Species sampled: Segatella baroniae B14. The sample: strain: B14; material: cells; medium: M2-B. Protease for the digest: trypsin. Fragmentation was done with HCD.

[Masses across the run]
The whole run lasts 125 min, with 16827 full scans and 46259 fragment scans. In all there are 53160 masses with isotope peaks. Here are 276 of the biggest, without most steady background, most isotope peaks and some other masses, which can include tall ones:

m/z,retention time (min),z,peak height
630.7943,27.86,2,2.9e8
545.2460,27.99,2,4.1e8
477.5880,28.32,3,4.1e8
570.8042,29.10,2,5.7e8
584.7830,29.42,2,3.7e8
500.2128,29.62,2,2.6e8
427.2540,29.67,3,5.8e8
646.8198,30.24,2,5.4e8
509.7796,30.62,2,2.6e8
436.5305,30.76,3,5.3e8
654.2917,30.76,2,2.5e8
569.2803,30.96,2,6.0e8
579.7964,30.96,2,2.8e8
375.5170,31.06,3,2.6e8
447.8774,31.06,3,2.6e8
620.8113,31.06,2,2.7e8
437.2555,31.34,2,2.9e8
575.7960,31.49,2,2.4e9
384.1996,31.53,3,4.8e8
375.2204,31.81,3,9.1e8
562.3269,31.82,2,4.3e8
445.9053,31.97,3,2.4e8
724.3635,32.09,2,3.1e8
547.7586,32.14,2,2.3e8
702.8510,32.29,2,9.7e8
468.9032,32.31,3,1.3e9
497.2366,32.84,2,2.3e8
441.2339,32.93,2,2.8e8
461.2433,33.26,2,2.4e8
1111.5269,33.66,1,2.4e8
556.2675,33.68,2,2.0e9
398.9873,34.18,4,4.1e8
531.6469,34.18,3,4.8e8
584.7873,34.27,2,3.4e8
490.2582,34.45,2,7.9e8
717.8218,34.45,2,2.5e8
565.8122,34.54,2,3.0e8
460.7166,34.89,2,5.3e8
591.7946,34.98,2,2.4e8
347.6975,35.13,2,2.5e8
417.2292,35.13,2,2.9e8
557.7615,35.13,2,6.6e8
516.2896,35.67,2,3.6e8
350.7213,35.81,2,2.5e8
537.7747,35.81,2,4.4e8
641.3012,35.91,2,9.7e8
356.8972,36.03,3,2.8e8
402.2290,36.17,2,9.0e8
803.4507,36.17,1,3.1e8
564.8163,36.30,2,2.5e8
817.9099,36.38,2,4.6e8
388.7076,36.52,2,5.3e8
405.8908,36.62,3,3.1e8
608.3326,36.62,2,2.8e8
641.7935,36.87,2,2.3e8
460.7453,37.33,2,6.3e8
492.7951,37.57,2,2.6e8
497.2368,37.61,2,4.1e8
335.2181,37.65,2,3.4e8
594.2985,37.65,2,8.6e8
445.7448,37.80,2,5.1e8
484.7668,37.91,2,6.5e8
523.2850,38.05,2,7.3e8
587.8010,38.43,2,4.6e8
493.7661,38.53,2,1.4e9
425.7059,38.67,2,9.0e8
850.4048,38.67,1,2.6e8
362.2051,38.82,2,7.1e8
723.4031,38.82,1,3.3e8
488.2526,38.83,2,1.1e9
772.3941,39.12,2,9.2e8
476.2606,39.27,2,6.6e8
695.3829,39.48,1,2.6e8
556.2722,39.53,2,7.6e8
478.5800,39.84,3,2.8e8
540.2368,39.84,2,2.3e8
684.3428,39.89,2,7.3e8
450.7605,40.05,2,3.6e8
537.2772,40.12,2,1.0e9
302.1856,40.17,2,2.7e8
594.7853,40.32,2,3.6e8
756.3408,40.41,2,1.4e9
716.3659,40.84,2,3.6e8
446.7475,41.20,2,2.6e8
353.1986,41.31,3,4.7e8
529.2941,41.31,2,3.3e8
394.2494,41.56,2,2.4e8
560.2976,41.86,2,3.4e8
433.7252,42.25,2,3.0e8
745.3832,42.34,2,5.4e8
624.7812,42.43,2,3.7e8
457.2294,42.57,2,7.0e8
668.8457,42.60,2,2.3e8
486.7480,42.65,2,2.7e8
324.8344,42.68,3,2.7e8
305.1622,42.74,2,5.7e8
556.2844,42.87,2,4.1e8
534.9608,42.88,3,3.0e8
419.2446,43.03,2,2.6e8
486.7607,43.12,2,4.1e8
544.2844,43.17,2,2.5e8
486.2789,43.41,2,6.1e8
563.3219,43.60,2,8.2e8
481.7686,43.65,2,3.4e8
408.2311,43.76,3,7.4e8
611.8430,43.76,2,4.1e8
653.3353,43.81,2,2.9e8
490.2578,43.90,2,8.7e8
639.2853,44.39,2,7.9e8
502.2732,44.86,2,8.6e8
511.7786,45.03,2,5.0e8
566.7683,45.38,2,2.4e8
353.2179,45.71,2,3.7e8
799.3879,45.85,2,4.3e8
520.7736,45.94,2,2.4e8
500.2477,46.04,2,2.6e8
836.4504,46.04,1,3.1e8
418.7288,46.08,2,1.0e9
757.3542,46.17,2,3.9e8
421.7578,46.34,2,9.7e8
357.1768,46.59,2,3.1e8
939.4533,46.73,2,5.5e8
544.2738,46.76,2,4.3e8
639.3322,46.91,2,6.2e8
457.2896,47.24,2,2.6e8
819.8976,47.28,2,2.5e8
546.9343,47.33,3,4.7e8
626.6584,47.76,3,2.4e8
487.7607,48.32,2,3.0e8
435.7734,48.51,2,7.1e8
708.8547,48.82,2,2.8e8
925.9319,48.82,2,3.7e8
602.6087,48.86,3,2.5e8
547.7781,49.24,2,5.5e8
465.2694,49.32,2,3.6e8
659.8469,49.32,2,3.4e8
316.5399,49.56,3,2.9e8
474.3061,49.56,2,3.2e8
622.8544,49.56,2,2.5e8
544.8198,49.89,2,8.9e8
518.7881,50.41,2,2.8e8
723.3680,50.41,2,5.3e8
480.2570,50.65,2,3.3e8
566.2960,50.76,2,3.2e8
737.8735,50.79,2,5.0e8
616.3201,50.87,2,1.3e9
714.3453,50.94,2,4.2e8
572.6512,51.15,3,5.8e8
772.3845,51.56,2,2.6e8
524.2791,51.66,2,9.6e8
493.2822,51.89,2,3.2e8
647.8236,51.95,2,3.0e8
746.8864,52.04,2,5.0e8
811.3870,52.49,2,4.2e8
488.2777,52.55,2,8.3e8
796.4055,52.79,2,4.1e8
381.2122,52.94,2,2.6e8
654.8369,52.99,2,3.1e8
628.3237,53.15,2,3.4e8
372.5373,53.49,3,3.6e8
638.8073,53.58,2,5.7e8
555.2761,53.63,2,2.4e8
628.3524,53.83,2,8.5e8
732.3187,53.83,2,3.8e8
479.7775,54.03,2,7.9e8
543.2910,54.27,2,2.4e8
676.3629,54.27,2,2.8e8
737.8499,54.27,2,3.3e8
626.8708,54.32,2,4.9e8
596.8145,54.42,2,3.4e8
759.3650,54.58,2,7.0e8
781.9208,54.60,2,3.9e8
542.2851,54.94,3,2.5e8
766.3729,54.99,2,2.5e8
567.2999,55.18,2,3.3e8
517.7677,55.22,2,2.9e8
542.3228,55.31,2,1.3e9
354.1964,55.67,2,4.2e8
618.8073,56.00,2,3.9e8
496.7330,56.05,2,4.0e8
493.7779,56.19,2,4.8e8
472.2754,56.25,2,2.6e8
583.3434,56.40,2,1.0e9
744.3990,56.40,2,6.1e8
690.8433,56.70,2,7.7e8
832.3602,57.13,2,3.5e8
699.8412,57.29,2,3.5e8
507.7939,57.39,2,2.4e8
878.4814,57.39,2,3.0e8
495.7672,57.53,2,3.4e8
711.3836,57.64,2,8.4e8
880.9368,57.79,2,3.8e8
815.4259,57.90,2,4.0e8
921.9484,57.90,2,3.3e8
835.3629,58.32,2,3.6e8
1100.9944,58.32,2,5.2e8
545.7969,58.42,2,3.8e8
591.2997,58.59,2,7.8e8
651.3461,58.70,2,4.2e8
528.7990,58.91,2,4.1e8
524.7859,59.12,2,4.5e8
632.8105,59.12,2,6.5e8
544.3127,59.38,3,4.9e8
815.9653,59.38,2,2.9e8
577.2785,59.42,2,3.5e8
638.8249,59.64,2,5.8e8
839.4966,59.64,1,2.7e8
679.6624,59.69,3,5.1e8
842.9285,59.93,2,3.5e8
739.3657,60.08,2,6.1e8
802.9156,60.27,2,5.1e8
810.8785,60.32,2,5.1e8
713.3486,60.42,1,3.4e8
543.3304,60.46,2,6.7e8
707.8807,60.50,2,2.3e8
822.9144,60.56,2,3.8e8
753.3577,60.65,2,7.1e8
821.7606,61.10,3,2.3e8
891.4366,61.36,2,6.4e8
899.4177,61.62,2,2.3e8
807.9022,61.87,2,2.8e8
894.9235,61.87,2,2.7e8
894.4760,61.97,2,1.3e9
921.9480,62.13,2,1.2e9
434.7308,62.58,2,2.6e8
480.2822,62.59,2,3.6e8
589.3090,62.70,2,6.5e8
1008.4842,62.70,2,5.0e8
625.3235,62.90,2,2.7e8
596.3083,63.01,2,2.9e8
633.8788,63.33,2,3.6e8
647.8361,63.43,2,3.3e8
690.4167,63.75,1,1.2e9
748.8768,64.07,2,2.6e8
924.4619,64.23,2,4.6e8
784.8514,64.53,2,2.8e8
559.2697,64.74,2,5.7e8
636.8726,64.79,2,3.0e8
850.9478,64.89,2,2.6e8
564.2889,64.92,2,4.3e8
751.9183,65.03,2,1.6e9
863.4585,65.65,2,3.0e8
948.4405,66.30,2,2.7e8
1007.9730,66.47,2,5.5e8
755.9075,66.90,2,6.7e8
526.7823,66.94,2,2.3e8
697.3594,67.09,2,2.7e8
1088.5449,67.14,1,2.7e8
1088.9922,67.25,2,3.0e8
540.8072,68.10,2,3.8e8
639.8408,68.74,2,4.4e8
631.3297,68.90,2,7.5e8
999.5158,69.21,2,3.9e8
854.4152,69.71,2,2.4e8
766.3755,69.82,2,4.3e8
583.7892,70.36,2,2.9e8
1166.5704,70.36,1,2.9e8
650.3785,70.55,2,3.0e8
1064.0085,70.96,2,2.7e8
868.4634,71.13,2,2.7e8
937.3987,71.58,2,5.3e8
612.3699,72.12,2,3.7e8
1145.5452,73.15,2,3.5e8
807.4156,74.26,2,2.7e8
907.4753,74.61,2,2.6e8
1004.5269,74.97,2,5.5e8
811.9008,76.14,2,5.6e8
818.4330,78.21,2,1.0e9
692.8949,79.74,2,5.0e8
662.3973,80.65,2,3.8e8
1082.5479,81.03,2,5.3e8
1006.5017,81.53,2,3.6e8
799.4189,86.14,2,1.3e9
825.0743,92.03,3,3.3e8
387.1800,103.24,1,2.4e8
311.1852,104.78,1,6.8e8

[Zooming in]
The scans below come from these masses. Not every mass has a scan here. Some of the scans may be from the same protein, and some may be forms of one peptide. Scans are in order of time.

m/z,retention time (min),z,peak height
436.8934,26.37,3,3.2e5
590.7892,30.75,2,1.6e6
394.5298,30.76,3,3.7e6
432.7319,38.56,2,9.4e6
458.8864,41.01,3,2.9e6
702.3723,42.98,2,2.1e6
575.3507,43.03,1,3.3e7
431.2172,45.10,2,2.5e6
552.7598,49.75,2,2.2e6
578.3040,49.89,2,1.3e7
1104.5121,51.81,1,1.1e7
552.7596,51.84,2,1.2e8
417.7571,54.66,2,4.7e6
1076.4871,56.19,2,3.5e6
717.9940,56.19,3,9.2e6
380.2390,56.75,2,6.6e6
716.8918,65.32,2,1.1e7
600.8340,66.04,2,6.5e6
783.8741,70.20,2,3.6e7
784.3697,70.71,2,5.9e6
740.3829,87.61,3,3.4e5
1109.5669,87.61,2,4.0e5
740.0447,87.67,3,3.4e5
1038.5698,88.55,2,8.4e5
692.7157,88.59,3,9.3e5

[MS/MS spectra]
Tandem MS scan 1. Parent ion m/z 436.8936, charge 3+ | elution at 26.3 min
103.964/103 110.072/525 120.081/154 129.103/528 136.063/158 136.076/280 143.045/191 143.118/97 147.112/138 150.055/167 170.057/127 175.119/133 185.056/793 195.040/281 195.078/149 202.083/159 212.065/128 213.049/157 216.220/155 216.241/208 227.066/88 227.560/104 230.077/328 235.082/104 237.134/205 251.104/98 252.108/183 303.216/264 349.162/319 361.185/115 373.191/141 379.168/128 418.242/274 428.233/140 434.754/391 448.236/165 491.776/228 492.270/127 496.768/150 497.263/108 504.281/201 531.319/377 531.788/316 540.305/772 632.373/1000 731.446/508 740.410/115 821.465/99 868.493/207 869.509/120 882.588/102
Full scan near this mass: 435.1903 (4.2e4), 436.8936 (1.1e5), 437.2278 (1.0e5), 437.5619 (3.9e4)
Suggested sequence: DNPNHVTIDRK 99%
Protein: Beta sliding clamp (dnaN, D8DYV6, Segatella baroniae)
Fragment ions: 147.112: y1, 303.216: y2, 418.242: y3, 531.319: y4, 632.373: y5, 731.446: y6, 868.493: y7, 434.754: y7 2+, 491.776: y8 2+, 540.305: y9 2+, 230.077: b2, 129.103: y1-H2O, 531.788: y9-NH3 2+, 212.065: b2-H2O, 213.049: b2-NH3, 202.083: a2, 237.134: int(HV), 252.108: int(NH), 349.162: int(PNH), 110.072: Imm-H

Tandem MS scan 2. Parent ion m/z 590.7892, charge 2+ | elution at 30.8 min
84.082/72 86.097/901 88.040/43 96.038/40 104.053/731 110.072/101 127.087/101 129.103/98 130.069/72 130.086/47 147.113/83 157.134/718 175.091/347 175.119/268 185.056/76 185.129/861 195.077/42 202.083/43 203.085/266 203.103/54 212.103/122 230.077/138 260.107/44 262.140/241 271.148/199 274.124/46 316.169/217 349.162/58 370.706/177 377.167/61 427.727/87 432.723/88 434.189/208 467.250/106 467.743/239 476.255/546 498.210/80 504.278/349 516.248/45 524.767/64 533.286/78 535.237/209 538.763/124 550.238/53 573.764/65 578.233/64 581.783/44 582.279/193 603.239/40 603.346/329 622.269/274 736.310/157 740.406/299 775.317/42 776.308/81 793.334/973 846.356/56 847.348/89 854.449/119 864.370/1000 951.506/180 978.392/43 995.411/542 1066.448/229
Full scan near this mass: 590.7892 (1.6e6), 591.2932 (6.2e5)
Relative to scan 1, this peptide measures about 128.10 Da lighter. Shared peaks include that scan's b2. Shifted by that mass, divided by the ion's charge: scan 1's y2 to 175.119 (y1 here), y5 to 504.278 (y4 here), y6 to 603.346 (y5 here), y7 to 740.406 (y6 here), y7 2+ to 370.706 (y6 2+ here).
Suggested sequence: DNPNHVTIDR 99%
Protein: Beta sliding clamp (dnaN, D8DYV6, Segatella baroniae)
Fragment ions: 175.119: y1, 504.278: y4, 603.346: y5, 740.406: y6, 370.706: y6 2+, 854.449: y7, 427.727: y7 2+, 951.506: y8, 476.255: y8 2+, 230.077: b2, 578.233: b5, 467.250: y8-H2O 2+, 467.743: y8-NH3 2+, 524.767: y9-NH3 2+, 88.040: a1, 202.083: a2, 550.238: a5, 581.783: precursor-H2O 2+, 582.279: precursor-NH3 2+, 349.162: int(PNH), 86.097: Imm-L/I, 110.072: Imm-H

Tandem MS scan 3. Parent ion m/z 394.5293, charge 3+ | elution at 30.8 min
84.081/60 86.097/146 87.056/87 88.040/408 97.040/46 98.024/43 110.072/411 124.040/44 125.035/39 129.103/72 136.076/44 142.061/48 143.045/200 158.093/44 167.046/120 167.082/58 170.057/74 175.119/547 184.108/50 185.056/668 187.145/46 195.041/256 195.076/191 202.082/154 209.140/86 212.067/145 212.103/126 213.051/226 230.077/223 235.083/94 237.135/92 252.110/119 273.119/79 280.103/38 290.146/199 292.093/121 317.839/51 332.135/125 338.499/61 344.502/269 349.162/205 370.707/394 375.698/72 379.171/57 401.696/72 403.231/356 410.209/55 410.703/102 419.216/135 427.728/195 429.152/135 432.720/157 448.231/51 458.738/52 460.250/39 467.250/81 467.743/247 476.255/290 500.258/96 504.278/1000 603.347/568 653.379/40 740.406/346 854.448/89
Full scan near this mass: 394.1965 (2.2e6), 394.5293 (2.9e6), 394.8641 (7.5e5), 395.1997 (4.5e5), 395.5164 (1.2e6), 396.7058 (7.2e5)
Suggested sequence: DNPNHVTIDR with an M+1 precursor 99%
Protein: Beta sliding clamp (dnaN, D8DYV6, Segatella baroniae)
Fragment ions: 175.119: y1, 290.146: y2, 403.231: y3, 504.278: y4, 603.347: y5, 740.406: y6, 370.707: y6 2+, 854.448: y7, 427.728: y7 2+, 476.255: y8 2+, 317.839: y8 3+, 230.077: b2, 158.093: y1-NH3, 273.119: y2-NH3, 419.216: y7-NH3 2+, 467.250: y8-H2O 2+, 467.743: y8-NH3 2+, 212.067: b2-H2O, 213.051: b2-NH3, 88.040: a1, 202.082: a2, 184.108: int(NP-CO), 209.140: int(HV-CO), 212.103: int(NP), 237.135: int(HV), 252.110: int(NH), 349.162: int(PNH), 448.231: int(PNHV), 86.097: Imm-L/I, 87.056: Imm-N, 110.072: Imm-H

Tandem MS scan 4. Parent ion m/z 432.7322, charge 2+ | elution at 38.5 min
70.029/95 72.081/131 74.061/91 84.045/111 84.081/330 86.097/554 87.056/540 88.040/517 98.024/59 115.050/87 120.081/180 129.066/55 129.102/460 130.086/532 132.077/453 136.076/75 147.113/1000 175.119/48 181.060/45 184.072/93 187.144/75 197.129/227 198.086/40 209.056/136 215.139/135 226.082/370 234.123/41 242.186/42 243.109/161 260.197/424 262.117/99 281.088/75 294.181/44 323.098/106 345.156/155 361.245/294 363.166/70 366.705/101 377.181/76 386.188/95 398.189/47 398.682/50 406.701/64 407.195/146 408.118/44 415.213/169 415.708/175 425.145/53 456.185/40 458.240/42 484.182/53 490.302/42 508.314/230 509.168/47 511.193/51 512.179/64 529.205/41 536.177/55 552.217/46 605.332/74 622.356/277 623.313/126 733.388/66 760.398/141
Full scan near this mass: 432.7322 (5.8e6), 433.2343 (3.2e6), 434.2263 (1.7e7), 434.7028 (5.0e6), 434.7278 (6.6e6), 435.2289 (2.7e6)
Suggested sequence: NQNFTIK 99%
Protein: Beta sliding clamp (dnaN, D8DYV6, Segatella baroniae)
Fragment ions: 147.113: y1, 260.197: y2, 361.245: y3, 508.314: y4, 622.356: y5, 243.109: b2, 129.102: y1-H2O, 130.086: y1-NH3, 242.186: y2-H2O, 490.302: y4-H2O, 605.332: y5-NH3, 733.388: y6-NH3, 366.705: y6-H2O 2+, 226.082: b2-NH3, 87.056: a1, 187.144: int(TI-CO), 197.129: int(TI-H2O), 215.139: int(TI), 234.123: int(NF-CO), 262.117: int(NF), 345.156: int(NFT-H2O), 363.166: int(NFT), 74.061: Imm-T, 84.045: Imm-Q-NH3, 84.081: Imm-K-NH3, 86.097: Imm-L/I, 120.081: Imm-F

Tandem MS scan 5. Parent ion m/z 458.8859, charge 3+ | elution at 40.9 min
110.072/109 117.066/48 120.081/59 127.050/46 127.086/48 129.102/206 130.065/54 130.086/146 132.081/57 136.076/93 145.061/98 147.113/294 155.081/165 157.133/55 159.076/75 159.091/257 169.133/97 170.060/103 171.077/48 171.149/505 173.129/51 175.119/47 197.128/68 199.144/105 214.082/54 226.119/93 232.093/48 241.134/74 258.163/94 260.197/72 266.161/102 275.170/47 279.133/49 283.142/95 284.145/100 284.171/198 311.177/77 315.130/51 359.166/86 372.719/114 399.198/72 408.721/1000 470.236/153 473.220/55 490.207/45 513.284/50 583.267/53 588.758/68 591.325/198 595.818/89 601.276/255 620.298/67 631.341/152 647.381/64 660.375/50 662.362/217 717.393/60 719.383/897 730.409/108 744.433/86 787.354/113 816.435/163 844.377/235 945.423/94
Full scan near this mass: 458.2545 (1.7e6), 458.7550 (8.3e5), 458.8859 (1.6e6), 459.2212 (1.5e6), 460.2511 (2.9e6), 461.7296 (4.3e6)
Suggested sequence: VVSGSTGWMADHK 99%
Protein: 4-hydroxy-tetrahydrodipicolinate reductase (dapB, D8DXL1, Segatella baroniae)
Fragment ions: 147.113: y1, 284.171: y2, 399.198: y3, 470.236: y4, 601.276: y5, 787.354: y6, 844.377: y7, 945.423: y8, 473.220: y8 2+, 588.758: y11 2+, 199.144: b2, 129.102: y1-H2O, 130.086: y1-NH3, 266.161: y2-H2O, 583.267: y5-H2O, 171.149: a2, 214.082: int(SGS-H2O), 232.093: int(SGS), 110.072: Imm-H, 159.091: Imm-W

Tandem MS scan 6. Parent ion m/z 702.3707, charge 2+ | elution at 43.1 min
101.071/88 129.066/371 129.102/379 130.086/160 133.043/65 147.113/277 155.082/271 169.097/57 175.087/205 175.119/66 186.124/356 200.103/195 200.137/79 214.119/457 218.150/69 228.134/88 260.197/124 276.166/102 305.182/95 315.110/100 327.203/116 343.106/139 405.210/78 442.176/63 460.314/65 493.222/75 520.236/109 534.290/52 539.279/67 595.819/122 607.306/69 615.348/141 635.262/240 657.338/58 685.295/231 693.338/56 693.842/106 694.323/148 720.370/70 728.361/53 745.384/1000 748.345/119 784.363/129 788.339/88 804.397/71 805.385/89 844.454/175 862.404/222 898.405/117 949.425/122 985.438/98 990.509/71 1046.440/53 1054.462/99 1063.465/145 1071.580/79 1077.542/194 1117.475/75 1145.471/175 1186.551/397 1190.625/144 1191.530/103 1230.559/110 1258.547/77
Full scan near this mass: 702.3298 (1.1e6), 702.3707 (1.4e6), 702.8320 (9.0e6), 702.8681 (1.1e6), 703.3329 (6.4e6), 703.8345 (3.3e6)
Suggested sequence: NVLSKDDGDVTIK 99%
Protein: Beta sliding clamp (dnaN, D8DYV6, Segatella baroniae)
Fragment ions: 147.113: y1, 260.197: y2, 460.314: y4, 990.509: y9, 1077.542: y10, 539.279: y10 2+, 1190.625: y11, 595.819: y11 2+, 214.119: b2, 327.203: b3, 129.102: y1-H2O, 130.086: y1-NH3, 186.124: a2

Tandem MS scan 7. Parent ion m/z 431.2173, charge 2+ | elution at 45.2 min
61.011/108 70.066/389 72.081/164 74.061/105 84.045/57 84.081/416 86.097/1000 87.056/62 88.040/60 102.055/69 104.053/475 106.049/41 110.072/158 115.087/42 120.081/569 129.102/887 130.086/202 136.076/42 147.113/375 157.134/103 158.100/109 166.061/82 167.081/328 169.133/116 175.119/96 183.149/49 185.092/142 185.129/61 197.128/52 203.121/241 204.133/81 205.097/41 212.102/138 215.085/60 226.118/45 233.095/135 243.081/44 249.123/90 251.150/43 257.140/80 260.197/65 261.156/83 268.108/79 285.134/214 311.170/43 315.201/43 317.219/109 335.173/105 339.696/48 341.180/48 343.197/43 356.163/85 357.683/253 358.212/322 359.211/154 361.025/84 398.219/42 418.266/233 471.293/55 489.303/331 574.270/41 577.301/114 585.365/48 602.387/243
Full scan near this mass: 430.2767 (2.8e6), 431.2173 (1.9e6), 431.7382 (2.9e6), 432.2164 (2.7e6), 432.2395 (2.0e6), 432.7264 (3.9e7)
Suggested sequence: FHLEMGK 99%
Protein: Beta sliding clamp (dnaN, D8DYV6, Segatella baroniae)
Fragment ions: 147.113: y1, 204.133: y2, 335.173: y3, 577.301: y5, 357.683: y6 2+, 285.134: b2, 398.219: b3, 129.102: y1-H2O, 130.086: y1-NH3, 257.140: a2, 84.045: Imm-E-H2O, 84.081: Imm-K-NH3, 86.097: Imm-L/I, 102.055: Imm-E, 104.053: Imm-M, 110.072: Imm-H, 120.081: Imm-F
Probably mixed in: EMLATGIK/2 at m/z 431.74, with 260.197: y2, 317.219: y3, 418.266: y4, 489.303: y5, 602.387: y6

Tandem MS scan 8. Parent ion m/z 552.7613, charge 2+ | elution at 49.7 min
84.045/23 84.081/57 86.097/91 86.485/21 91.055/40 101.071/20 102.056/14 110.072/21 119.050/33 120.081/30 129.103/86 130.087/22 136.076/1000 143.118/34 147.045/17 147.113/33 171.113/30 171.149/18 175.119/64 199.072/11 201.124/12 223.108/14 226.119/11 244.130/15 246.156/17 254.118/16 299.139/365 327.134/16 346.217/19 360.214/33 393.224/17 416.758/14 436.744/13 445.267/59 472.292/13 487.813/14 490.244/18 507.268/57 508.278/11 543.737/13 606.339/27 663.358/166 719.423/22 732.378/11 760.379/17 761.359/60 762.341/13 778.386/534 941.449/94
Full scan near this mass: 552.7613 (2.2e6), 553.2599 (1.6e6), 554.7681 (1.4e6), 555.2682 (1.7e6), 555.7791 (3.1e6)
Suggested sequence: YYDGVNFAR 99%
Protein: Cephalosporin-C deacetylase (PBR_0355, D8DY06, Segatella baroniae)
Fragment ions: 175.119: y1, 246.156: y2, 393.224: y3, 507.268: y4, 606.339: y5, 663.358: y6, 778.386: y7, 941.449: y8, 327.134: b2, 490.244: y4-NH3, 760.379: y7-H2O, 761.359: y7-NH3, 299.139: a2, 120.081: Imm-F, 136.076: Imm-Y

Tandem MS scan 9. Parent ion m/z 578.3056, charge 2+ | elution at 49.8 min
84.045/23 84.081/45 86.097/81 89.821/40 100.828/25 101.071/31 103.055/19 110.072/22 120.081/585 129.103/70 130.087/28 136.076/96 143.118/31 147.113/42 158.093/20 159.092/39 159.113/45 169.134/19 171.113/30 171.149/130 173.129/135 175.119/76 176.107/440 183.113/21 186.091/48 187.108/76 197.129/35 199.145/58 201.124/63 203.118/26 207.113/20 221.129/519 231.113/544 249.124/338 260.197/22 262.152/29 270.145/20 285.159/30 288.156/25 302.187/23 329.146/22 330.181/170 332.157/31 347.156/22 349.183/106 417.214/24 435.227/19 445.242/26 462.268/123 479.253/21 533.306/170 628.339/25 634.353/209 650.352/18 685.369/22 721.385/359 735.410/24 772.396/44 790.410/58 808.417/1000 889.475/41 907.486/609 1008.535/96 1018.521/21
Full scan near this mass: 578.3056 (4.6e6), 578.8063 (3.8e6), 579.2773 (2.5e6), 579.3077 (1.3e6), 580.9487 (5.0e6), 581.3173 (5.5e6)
Suggested sequence: FTVSSTALSSR 99%
Protein: Beta sliding clamp (dnaN, D8DYV6, Segatella baroniae)
Fragment ions: 175.119: y1, 262.152: y2, 349.183: y3, 462.268: y4, 533.306: y5, 634.353: y6, 721.385: y7, 808.417: y8, 907.486: y9, 1008.535: y10, 249.124: b2, 435.227: b4, 158.093: y1-NH3, 332.157: y3-NH3, 445.242: y4-NH3, 790.410: y8-H2O, 889.475: y9-H2O, 231.113: b2-H2O, 330.181: b3-H2O, 417.214: b4-H2O, 221.129: a2, 159.113: int(VS-CO), 173.129: int(TV-CO), 183.113: int(TV-H2O), 187.108: int(VS), 201.124: int(TV), 270.145: int(TVS-H2O), 288.156: int(TVS), 347.156: int(SSTA), 86.097: Imm-L/I, 120.081: Imm-F

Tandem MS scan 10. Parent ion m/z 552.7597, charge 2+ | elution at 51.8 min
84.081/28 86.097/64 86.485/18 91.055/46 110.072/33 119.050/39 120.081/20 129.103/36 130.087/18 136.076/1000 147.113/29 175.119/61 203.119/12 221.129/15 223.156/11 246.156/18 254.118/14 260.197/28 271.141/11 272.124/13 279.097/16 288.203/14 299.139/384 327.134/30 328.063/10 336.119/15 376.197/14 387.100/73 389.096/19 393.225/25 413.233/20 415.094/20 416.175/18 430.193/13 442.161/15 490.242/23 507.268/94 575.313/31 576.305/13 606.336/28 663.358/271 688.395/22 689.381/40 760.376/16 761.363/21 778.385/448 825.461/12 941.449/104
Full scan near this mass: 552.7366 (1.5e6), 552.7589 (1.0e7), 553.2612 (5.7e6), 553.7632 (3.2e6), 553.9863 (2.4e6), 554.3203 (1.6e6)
The same precursor as scan 8, but 2 min later. Recurring here: scan 8's y1, y2, y3, y4, y5, y6, y7 and y8.
Suggested sequence: YYDGVNFAR 99%
Protein: Cephalosporin-C deacetylase (PBR_0355, D8DY06, Segatella baroniae)
Fragment ions: 175.119: y1, 246.156: y2, 393.225: y3, 507.268: y4, 606.336: y5, 663.358: y6, 778.385: y7, 941.449: y8, 327.134: b2, 442.161: b3, 376.197: y3-NH3, 490.242: y4-NH3, 760.376: y7-H2O, 761.363: y7-NH3, 299.139: a2, 271.141: int(GVN), 272.124: int(DGV), 279.097: int(YD), 336.119: int(YDG), 120.081: Imm-F, 136.076: Imm-Y

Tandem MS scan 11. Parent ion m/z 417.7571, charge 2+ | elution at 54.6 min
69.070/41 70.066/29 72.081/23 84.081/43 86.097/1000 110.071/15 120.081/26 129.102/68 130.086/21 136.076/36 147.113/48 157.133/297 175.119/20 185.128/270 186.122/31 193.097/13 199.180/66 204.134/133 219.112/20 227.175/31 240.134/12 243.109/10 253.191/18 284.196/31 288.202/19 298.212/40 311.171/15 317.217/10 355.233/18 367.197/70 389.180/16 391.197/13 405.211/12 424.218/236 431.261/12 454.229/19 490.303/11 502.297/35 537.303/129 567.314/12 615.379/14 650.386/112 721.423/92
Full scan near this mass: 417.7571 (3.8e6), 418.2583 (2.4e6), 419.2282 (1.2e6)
Suggested sequence: IALIGYGK 99%
Protein: 4-hydroxy-tetrahydrodipicolinate reductase (dapB, D8DXL1, Segatella baroniae)
Fragment ions: 147.113: y1, 204.134: y2, 367.197: y3, 424.218: y4, 537.303: y5, 650.386: y6, 721.423: y7, 185.128: b2, 298.212: b3, 129.102: y1-H2O, 130.086: y1-NH3, 186.122: y2-H2O, 157.133: a2, 199.180: int(LI-CO), 227.175: int(LI), 284.196: int(LIG), 355.233: int(ALIG), 391.197: int(IGYG), 84.081: Imm-K-NH3, 86.097: Imm-L/I, 136.076: Imm-Y

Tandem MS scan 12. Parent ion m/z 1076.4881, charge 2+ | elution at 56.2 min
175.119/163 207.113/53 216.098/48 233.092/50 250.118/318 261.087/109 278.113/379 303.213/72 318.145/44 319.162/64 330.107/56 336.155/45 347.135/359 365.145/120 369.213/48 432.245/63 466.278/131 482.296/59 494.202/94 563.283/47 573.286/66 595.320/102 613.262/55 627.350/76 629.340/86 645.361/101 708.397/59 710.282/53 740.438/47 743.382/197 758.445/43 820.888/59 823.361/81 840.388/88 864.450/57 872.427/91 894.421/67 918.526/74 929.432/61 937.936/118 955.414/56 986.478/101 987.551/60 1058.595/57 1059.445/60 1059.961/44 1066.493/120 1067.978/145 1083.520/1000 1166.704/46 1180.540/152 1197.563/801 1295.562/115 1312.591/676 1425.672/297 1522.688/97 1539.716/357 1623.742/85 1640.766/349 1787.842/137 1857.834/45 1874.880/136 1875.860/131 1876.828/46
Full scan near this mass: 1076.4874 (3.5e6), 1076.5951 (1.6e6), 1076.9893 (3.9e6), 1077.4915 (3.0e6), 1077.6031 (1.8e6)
Suggested sequence: NYSFTNLDNPNENYYKR 99%
Protein: Cephalosporin-C deacetylase (PBR_0355, D8DY06, Segatella baroniae)
Fragment ions: 175.119: y1, 303.213: y2, 466.278: y3, 629.340: y4, 743.382: y5, 872.427: y6, 1083.520: y8, 1197.563: y9, 1312.591: y10, 1425.672: y11, 1539.716: y12, 1640.766: y13, 820.888: y13 2+, 1787.842: y14, 894.421: y14 2+, 1874.880: y15, 937.936: y15 2+, 278.113: b2, 365.145: b3, 613.262: b5, 840.388: b7, 955.414: b8, 1066.493: y8-NH3, 1180.540: y9-NH3, 1295.562: y10-NH3, 1522.688: y12-NH3, 1623.742: y13-NH3, 1857.834: y15-NH3, 261.087: b2-NH3, 347.135: b3-H2O, 494.202: b4-H2O, 710.282: b6-NH3, 823.361: b7-NH3, 250.118: a2, 1067.978: precursor-NH3 2+, 216.098: int(TN), 318.145: int(SFT-H2O), 336.155: int(SFT)

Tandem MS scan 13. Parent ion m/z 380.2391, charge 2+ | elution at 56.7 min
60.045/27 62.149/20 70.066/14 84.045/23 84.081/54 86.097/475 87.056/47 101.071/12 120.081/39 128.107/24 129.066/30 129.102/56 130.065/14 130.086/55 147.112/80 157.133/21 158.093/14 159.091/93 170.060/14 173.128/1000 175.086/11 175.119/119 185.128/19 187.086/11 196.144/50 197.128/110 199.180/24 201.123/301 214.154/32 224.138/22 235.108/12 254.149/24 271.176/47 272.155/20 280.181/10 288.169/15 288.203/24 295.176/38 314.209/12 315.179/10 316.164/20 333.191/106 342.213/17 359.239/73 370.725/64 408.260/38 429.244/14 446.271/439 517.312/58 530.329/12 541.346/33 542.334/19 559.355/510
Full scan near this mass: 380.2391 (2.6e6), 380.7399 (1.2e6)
Suggested sequence: SLLSAIR 99%
Protein: Beta sliding clamp (dnaN, D8DYV6, Segatella baroniae)
Fragment ions: 175.119: y1, 288.203: y2, 359.239: y3, 446.271: y4, 559.355: y5, 280.181: y5 2+, 201.123: b2, 314.209: b3, 158.093: y1-NH3, 271.176: y2-NH3, 342.213: y3-NH3, 429.244: y4-NH3, 541.346: y5-H2O, 542.334: y5-NH3, 60.045: a1, 173.128: a2, 157.133: int(AI-CO), 185.128: int(AI), 86.097: Imm-L/I

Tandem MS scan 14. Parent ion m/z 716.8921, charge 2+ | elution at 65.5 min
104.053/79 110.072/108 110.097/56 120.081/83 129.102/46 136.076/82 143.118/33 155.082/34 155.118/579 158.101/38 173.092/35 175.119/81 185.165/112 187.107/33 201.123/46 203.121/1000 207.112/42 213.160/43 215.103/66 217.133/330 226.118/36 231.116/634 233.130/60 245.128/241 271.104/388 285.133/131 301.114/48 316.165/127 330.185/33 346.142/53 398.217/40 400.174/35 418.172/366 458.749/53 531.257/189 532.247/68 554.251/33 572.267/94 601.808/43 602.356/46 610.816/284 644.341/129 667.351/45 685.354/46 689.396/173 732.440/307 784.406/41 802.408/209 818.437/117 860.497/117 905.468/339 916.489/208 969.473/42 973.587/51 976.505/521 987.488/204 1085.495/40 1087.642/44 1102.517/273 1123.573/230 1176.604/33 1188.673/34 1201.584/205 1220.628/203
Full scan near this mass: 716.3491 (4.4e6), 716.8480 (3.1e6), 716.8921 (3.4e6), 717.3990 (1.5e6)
Suggested sequence: VLPFASESSQLVR 99%
Protein: Beta sliding clamp (dnaN, D8DYV6, Segatella baroniae)
Fragment ions: 175.119: y1, 602.356: y5, 689.396: y6, 818.437: y7, 905.468: y8, 976.505: y9, 1123.573: y10, 1220.628: y11, 610.816: y11 2+, 213.160: b2, 601.808: y11-H2O 2+, 185.165: a2, 316.165: int(PFA), 120.081: Imm-F
Probably mixed in: VMVDGQSALIFHD/2 at m/z 716.35, with 231.116: b2, 271.104: y2, 330.185: b3, 418.172: y3, 531.257: y4, 644.341: y5, 802.408: y7, 987.488: y9, 1102.517: y10, 1201.584: y11

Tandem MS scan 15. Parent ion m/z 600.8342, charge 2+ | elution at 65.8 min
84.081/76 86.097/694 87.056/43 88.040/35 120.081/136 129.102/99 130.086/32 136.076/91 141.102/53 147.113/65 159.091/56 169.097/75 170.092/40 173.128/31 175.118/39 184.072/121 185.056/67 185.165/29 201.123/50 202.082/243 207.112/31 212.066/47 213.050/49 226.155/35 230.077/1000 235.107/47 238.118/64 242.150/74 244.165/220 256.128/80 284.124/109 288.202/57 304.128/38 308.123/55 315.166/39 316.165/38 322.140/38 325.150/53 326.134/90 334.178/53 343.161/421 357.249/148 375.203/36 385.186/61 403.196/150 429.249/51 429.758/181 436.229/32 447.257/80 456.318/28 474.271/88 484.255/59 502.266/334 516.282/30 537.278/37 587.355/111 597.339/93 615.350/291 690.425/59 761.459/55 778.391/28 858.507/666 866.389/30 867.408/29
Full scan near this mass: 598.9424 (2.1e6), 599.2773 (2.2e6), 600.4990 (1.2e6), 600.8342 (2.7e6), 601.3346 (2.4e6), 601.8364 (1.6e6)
Suggested sequence: NDIPASFVLPK 99%
Protein: Beta sliding clamp (dnaN, D8DYV6, Segatella baroniae)
Fragment ions: 147.113: y1, 244.165: y2, 357.249: y3, 456.318: y4, 761.459: y7, 858.507: y8, 429.758: y8 2+, 230.077: b2, 343.161: b3, 129.102: y1-H2O, 130.086: y1-NH3, 226.155: y2-H2O, 212.066: b2-H2O, 213.050: b2-NH3, 325.150: b3-H2O, 326.134: b3-NH3, 87.056: a1, 202.082: a2, 315.166: a3, 141.102: int(PA-CO), 169.097: int(PA), 207.112: int(SF-CO), 235.107: int(SF), 238.118: int(PAS-H2O), 256.128: int(PAS), 316.165: int(SFV-H2O), 334.178: int(SFV), 403.196: int(PASF), 447.257: int(SFVL), 502.266: int(PASFV), 615.350: int(PASFVL), 84.081: Imm-K-NH3, 86.097: Imm-L/I, 88.040: Imm-D, 120.081: Imm-F

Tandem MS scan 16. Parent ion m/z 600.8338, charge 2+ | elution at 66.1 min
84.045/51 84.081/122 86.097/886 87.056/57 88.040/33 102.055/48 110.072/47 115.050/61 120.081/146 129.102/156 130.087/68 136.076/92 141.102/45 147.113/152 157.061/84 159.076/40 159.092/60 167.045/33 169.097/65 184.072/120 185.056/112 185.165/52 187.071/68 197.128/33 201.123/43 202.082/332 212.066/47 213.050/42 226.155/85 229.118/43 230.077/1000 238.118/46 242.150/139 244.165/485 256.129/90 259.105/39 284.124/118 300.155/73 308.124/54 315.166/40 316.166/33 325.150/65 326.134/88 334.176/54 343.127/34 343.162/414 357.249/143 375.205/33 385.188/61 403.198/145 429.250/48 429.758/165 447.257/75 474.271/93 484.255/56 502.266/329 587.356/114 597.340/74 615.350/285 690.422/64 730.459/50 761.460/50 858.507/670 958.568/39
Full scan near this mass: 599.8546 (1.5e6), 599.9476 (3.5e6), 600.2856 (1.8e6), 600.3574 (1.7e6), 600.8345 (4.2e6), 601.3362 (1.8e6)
The same precursor as scan 15 and at about the same time. Recurring here: that scan's b2, b3, y1, y2, y3, y7, y8 and y8 2+.
Suggested sequence: NDIPASFVLPK 99%
Protein: Beta sliding clamp (dnaN, D8DYV6, Segatella baroniae)
Fragment ions: 147.113: y1, 244.165: y2, 357.249: y3, 690.422: y6, 761.460: y7, 858.507: y8, 429.758: y8 2+, 230.077: b2, 343.162: b3, 129.102: y1-H2O, 130.087: y1-NH3, 226.155: y2-H2O, 212.066: b2-H2O, 213.050: b2-NH3, 325.150: b3-H2O, 326.134: b3-NH3, 87.056: a1, 202.082: a2, 315.166: a3, 141.102: int(PA-CO), 159.076: int(AS), 169.097: int(PA), 201.123: int(DI-CO), 229.118: int(DI), 238.118: int(PAS-H2O), 256.129: int(PAS), 316.166: int(SFV-H2O), 334.176: int(SFV), 403.198: int(PASF), 447.257: int(SFVL), 502.266: int(PASFV), 615.350: int(PASFVL), 84.081: Imm-K-NH3, 86.097: Imm-L/I, 88.040: Imm-D, 120.081: Imm-F

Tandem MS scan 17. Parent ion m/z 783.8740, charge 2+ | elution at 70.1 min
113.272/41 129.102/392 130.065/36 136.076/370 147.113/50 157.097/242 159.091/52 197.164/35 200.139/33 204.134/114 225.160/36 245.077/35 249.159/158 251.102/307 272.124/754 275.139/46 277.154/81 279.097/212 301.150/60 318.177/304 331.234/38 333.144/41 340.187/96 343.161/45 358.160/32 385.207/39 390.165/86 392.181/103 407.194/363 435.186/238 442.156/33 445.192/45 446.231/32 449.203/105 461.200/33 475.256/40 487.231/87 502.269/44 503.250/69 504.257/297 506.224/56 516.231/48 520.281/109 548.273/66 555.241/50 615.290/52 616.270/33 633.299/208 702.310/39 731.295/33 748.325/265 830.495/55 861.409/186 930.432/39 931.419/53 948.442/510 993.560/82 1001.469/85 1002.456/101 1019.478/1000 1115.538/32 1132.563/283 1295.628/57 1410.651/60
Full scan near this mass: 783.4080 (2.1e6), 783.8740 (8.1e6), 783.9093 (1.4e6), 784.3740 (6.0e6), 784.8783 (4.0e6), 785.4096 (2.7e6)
Suggested sequence: GVDYIASLDEWNGK 99%
Protein: Cephalosporin-C deacetylase (PBR_0355, D8DY06, Segatella baroniae)
Fragment ions: 147.113: y1, 204.134: y2, 318.177: y3, 504.257: y4, 633.299: y5, 748.325: y6, 861.409: y7, 948.442: y8, 1019.478: y9, 1132.563: y10, 1295.628: y11, 1410.651: y12, 157.097: b2, 272.124: b3, 435.186: b4, 548.273: b5, 301.150: y3-NH3, 487.231: y4-NH3, 615.290: y5-H2O, 616.270: y5-NH3, 731.295: y6-NH3, 930.432: y8-H2O, 931.419: y8-NH3, 1001.469: y9-H2O, 1002.456: y9-NH3, 1115.538: y10-NH3, 129.102: a2, 407.194: a4, 245.077: int(DE), 249.159: int(YI-CO), 251.102: int(DY-CO), 277.154: int(YI), 279.097: int(DY), 358.160: int(LDE), 392.181: int(DYI), 445.192: int(SLDE), 136.076: Imm-Y, 159.091: Imm-W

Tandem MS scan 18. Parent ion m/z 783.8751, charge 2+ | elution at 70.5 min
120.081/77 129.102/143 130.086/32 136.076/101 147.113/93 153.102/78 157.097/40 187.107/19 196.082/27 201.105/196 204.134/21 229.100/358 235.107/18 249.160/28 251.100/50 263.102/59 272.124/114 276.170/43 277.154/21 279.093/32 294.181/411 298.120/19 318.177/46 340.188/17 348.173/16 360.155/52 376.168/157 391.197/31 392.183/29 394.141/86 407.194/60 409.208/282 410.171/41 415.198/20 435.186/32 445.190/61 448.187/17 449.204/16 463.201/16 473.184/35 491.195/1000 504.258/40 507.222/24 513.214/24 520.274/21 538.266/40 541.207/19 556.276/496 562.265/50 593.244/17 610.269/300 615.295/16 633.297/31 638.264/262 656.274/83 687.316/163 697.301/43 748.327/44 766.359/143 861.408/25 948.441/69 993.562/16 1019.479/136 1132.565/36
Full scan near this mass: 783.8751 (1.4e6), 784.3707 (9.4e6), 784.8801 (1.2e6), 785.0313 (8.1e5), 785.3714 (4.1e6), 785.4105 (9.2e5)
The same precursor as scan 17 and at about the same time. Recurring here: scan 17's y3, y4, y5, y6, y7, y8, y9 and y10.
Suggested sequence: GVDYIASLDEWNGK 99%
Protein: Cephalosporin-C deacetylase (PBR_0355, D8DY06, Segatella baroniae)
Fragment ions: 147.113: y1, 204.134: y2, 318.177: y3, 504.258: y4, 633.297: y5, 748.327: y6, 861.408: y7, 948.441: y8, 1019.479: y9, 1132.565: y10, 157.097: b2, 272.124: b3, 435.186: b4, 130.086: y1-NH3, 187.107: y2-NH3, 129.102: a2, 407.194: a4, 136.076: Imm-Y

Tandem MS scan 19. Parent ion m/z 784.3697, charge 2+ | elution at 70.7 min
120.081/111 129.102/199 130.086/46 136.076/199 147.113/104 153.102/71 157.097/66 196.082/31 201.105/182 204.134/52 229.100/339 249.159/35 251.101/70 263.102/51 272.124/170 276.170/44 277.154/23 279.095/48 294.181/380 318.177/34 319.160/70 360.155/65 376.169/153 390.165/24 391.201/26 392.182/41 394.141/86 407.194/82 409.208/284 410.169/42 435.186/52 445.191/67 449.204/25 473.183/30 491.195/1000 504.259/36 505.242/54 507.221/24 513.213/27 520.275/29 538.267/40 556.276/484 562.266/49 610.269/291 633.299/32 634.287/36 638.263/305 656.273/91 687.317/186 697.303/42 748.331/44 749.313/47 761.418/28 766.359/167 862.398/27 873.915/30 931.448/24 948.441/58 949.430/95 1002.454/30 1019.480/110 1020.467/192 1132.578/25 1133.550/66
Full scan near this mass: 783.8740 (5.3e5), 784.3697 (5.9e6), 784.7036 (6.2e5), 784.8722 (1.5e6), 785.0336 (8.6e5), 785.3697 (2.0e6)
Compared with scan 18, the neutral mass is about 0.99 Da heavier. Recurring here: scan 18's b2, b3, b4, y1 and y2. Moved by the same mass: that scan's y3 to 319.160, y4 to 505.242, y5 to 634.287, y6 to 749.313, y7 to 862.398.
Suggested sequence: GVDYIASLDEWN[Deamidated]GK 95%
Protein: Cephalosporin-C deacetylase (PBR_0355, D8DY06, Segatella baroniae)
Fragment ions: 147.113: y1, 204.134: y2, 319.160: y3, 505.242: y4, 634.287: y5, 749.313: y6, 862.398: y7, 949.430: y8, 1020.467: y9, 1133.550: y10, 157.097: b2, 272.124: b3, 435.186: b4, 130.086: y1-NH3, 1002.454: y9-H2O, 129.102: a2, 407.194: a4, 392.182: int(DYI), 445.191: int(SLDE), 136.076: Imm-Y

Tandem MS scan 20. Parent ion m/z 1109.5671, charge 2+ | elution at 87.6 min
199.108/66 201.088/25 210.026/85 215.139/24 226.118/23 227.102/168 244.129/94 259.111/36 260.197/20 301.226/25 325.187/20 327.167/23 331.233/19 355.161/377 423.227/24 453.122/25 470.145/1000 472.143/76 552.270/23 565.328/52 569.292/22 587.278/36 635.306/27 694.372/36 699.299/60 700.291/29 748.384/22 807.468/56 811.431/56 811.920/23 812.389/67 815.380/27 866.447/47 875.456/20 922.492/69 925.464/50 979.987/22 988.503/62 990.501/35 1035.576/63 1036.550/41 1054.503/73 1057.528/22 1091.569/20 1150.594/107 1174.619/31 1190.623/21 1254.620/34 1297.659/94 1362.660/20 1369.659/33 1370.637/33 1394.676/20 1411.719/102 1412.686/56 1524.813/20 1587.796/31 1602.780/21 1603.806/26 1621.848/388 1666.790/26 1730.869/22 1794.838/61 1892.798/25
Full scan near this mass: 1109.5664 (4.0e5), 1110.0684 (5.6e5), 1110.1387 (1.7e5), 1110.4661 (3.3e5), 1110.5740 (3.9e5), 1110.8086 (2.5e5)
Suggested sequence: ELPEQPLNFDIDLESFAIK 99%
Protein: Beta sliding clamp (dnaN, D8DYV6, Segatella baroniae)
Fragment ions: 260.197: y2, 331.233: y3, 565.328: y5, 694.372: y6, 807.468: y7, 922.492: y8, 1035.576: y9, 1150.594: y10, 1297.659: y11, 1411.719: y12, 1524.813: y13, 1621.848: y14, 811.431: y14 2+, 875.456: y15 2+, 988.503: y17 2+, 1394.676: y12-NH3, 1603.806: y14-H2O, 866.447: y15-H2O 2+, 979.987: y17-NH3 2+, 1036.550: y18-NH3 2+, 215.139: a2, 325.187: int(PLN), 355.161: int(PEQ)

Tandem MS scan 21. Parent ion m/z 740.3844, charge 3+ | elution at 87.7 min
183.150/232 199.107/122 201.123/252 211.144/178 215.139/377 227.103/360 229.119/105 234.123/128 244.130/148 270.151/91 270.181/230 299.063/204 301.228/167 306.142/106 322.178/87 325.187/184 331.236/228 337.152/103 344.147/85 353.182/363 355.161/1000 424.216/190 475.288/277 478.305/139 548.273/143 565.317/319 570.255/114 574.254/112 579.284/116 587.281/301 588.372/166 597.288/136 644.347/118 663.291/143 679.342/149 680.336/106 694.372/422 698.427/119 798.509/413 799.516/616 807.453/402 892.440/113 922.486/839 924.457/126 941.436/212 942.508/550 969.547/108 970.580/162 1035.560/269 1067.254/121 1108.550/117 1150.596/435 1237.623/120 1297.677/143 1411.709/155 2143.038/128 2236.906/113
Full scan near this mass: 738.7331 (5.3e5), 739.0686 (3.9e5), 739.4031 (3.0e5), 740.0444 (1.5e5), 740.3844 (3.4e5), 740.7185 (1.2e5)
Suggested sequence: ELPEQPLNFDIDLESFAIK with an M+1 precursor 98%
Protein: Beta sliding clamp (dnaN, D8DYV6, Segatella baroniae)
Fragment ions: 331.236: y3, 478.305: y4, 694.372: y6, 807.453: y7, 922.486: y8, 1035.560: y9, 1150.596: y10, 1297.677: y11, 1411.709: y12, 597.288: b5, 322.178: b3-H2O, 579.284: b5-H2O, 215.139: a2, 306.142: int(SFA), 325.187: int(PLN), 337.152: int(PEQ-H2O), 344.147: int(DID), 355.161: int(PEQ), 587.281: int(PLNFD), 679.342: int(PEQPLN)

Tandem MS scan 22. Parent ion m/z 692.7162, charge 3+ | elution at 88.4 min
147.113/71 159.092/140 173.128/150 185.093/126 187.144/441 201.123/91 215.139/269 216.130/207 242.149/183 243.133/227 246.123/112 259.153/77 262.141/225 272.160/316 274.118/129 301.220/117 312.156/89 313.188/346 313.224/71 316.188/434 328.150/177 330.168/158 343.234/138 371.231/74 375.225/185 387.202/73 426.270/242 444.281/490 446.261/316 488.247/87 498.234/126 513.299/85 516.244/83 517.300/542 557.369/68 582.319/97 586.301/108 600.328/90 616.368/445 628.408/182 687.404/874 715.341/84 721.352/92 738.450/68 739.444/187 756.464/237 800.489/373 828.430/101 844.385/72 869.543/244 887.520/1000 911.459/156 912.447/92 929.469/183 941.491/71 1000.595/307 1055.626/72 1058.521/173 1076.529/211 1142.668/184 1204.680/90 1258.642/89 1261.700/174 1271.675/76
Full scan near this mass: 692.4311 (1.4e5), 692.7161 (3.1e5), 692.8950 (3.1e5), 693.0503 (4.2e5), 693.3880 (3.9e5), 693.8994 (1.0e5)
Suggested sequence: TLGVTGASQGGFLSLAVAALDK 99%
Protein: Cephalosporin-C deacetylase (PBR_0355, D8DY06, Segatella baroniae)
Fragment ions: 147.113: y1, 262.141: y2, 375.225: y3, 446.261: y4, 517.300: y5, 259.153: y5 2+, 616.368: y6, 687.404: y7, 800.489: y8, 887.520: y9, 1000.595: y10, 1204.680: y12, 1261.700: y13, 215.139: b2, 272.160: b3, 371.231: b4, 600.328: b7, 929.469: b11, 1076.529: b12, 582.319: b7-H2O, 911.459: b11-H2O, 912.447: b11-NH3, 1058.521: b12-H2O, 1258.642: b14-H2O, 187.144: a2, 343.234: a4, 173.128: int(VT-CO), 201.123: int(VT), 242.149: int(AVA), 313.188: int(AVAA)
Probably mixed in: IESWLQAIKPSL/2 at m/z 692.89, with 243.133: b2, 316.188: y3, 330.168: b3, 444.281: y4, 516.244: b4, 557.369: y5, 628.408: y6, 756.464: y7, 828.430: b7, 869.543: y8, 1055.626: y9

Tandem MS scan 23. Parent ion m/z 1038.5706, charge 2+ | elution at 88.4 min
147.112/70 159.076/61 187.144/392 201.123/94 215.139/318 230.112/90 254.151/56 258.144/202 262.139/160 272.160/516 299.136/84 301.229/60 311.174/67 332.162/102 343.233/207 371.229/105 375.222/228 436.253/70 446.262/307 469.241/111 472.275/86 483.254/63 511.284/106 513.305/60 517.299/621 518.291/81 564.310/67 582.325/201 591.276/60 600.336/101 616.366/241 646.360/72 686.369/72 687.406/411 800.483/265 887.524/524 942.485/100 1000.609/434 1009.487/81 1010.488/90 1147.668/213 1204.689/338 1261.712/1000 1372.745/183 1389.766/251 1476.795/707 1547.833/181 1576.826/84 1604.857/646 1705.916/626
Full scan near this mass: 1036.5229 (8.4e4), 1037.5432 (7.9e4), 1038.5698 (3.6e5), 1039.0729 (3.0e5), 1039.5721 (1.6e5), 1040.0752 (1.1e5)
Same neutral mass as scan 22, in a different charge state and at about the same time. The peaks in common include that scan's y5, y6, y7, y8, y9, y10, y12 and y13.
Suggested sequence: TLGVTGASQGGFLSLAVAALDK 99%
Protein: Cephalosporin-C deacetylase (PBR_0355, D8DY06, Segatella baroniae)
Fragment ions: 147.112: y1, 262.139: y2, 375.222: y3, 446.262: y4, 517.299: y5, 616.366: y6, 687.406: y7, 800.483: y8, 887.524: y9, 1000.609: y10, 1147.668: y11, 1204.689: y12, 1261.712: y13, 1389.766: y14, 1476.795: y15, 1547.833: y16, 1604.857: y17, 1705.916: y18, 215.139: b2, 272.160: b3, 371.229: b4, 472.275: b5, 600.336: b7, 1372.745: y14-NH3, 254.151: b3-H2O, 511.284: b6-H2O, 582.325: b7-H2O, 187.144: a2, 343.233: a4, 159.076: int(TG), 201.123: int(VT), 230.112: int(TGA), 258.144: int(GVT)

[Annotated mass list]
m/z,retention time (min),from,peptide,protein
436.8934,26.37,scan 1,DNPNHVTIDRK,dnaN
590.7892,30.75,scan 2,DNPNHVTIDR,dnaN
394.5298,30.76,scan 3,DNPNHVTIDR with an M+1 precursor,dnaN
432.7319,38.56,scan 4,NQNFTIK,dnaN
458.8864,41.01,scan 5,VVSGSTGWMADHK,dapB
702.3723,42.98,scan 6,NVLSKDDGDVTIK,dnaN
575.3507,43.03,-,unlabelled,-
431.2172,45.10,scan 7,FHLEMGK,dnaN
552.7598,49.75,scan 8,YYDGVNFAR,Cephalosporin-C deacetylase (D8DY06)
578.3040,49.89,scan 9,FTVSSTALSSR,dnaN
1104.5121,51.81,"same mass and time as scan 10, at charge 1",YYDGVNFAR,Cephalosporin-C deacetylase (D8DY06)
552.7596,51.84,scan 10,YYDGVNFAR,Cephalosporin-C deacetylase (D8DY06)
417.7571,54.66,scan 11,IALIGYGK,dapB
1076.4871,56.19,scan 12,NYSFTNLDNPNENYYKR,Cephalosporin-C deacetylase (D8DY06)
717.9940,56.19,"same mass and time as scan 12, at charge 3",NYSFTNLDNPNENYYKR,Cephalosporin-C deacetylase (D8DY06)
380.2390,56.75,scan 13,SLLSAIR,dnaN
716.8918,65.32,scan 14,VLPFASESSQLVR,dnaN
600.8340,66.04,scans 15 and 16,NDIPASFVLPK,dnaN
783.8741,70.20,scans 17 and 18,GVDYIASLDEWNGK,Cephalosporin-C deacetylase (D8DY06)
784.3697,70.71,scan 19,GVDYIASLDEWN[Deamidated]GK,Cephalosporin-C deacetylase (D8DY06)
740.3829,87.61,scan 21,ELPEQPLNFDIDLESFAIK with an M+1 precursor,dnaN
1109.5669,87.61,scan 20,ELPEQPLNFDIDLESFAIK,dnaN
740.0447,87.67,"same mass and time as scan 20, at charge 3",ELPEQPLNFDIDLESFAIK,dnaN
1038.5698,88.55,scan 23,TLGVTGASQGGFLSLAVAALDK,Cephalosporin-C deacetylase (D8DY06)
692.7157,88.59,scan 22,TLGVTGASQGGFLSLAVAALDK,Cephalosporin-C deacetylase (D8DY06)

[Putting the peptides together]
- Scans 1, 2, 3, 4, 6, 7, 9, 13, 14, 15, 16, 20 and 21: 10 peptides of Beta sliding clamp (dnaN, D8DYV6, Segatella baroniae). These scans cover residues 3-13, 81-99, 182-199, 207-219, 253-270 and 272-291 of its 374 residues.
- Scans 5 and 11: 2 peptides of 4-hydroxy-tetrahydrodipicolinate reductase (dapB, D8DXL1, Segatella baroniae). These scans cover residues 3-10 and 72-84 of its 251 residues.
- Scans 8, 10, 12, 17, 18, 19, 22 and 23: 4 peptides of Cephalosporin-C deacetylase (PBR_0355, D8DY06, Segatella baroniae). These scans cover residues 223-239, 247-282 and 328-336 of its 400 residues.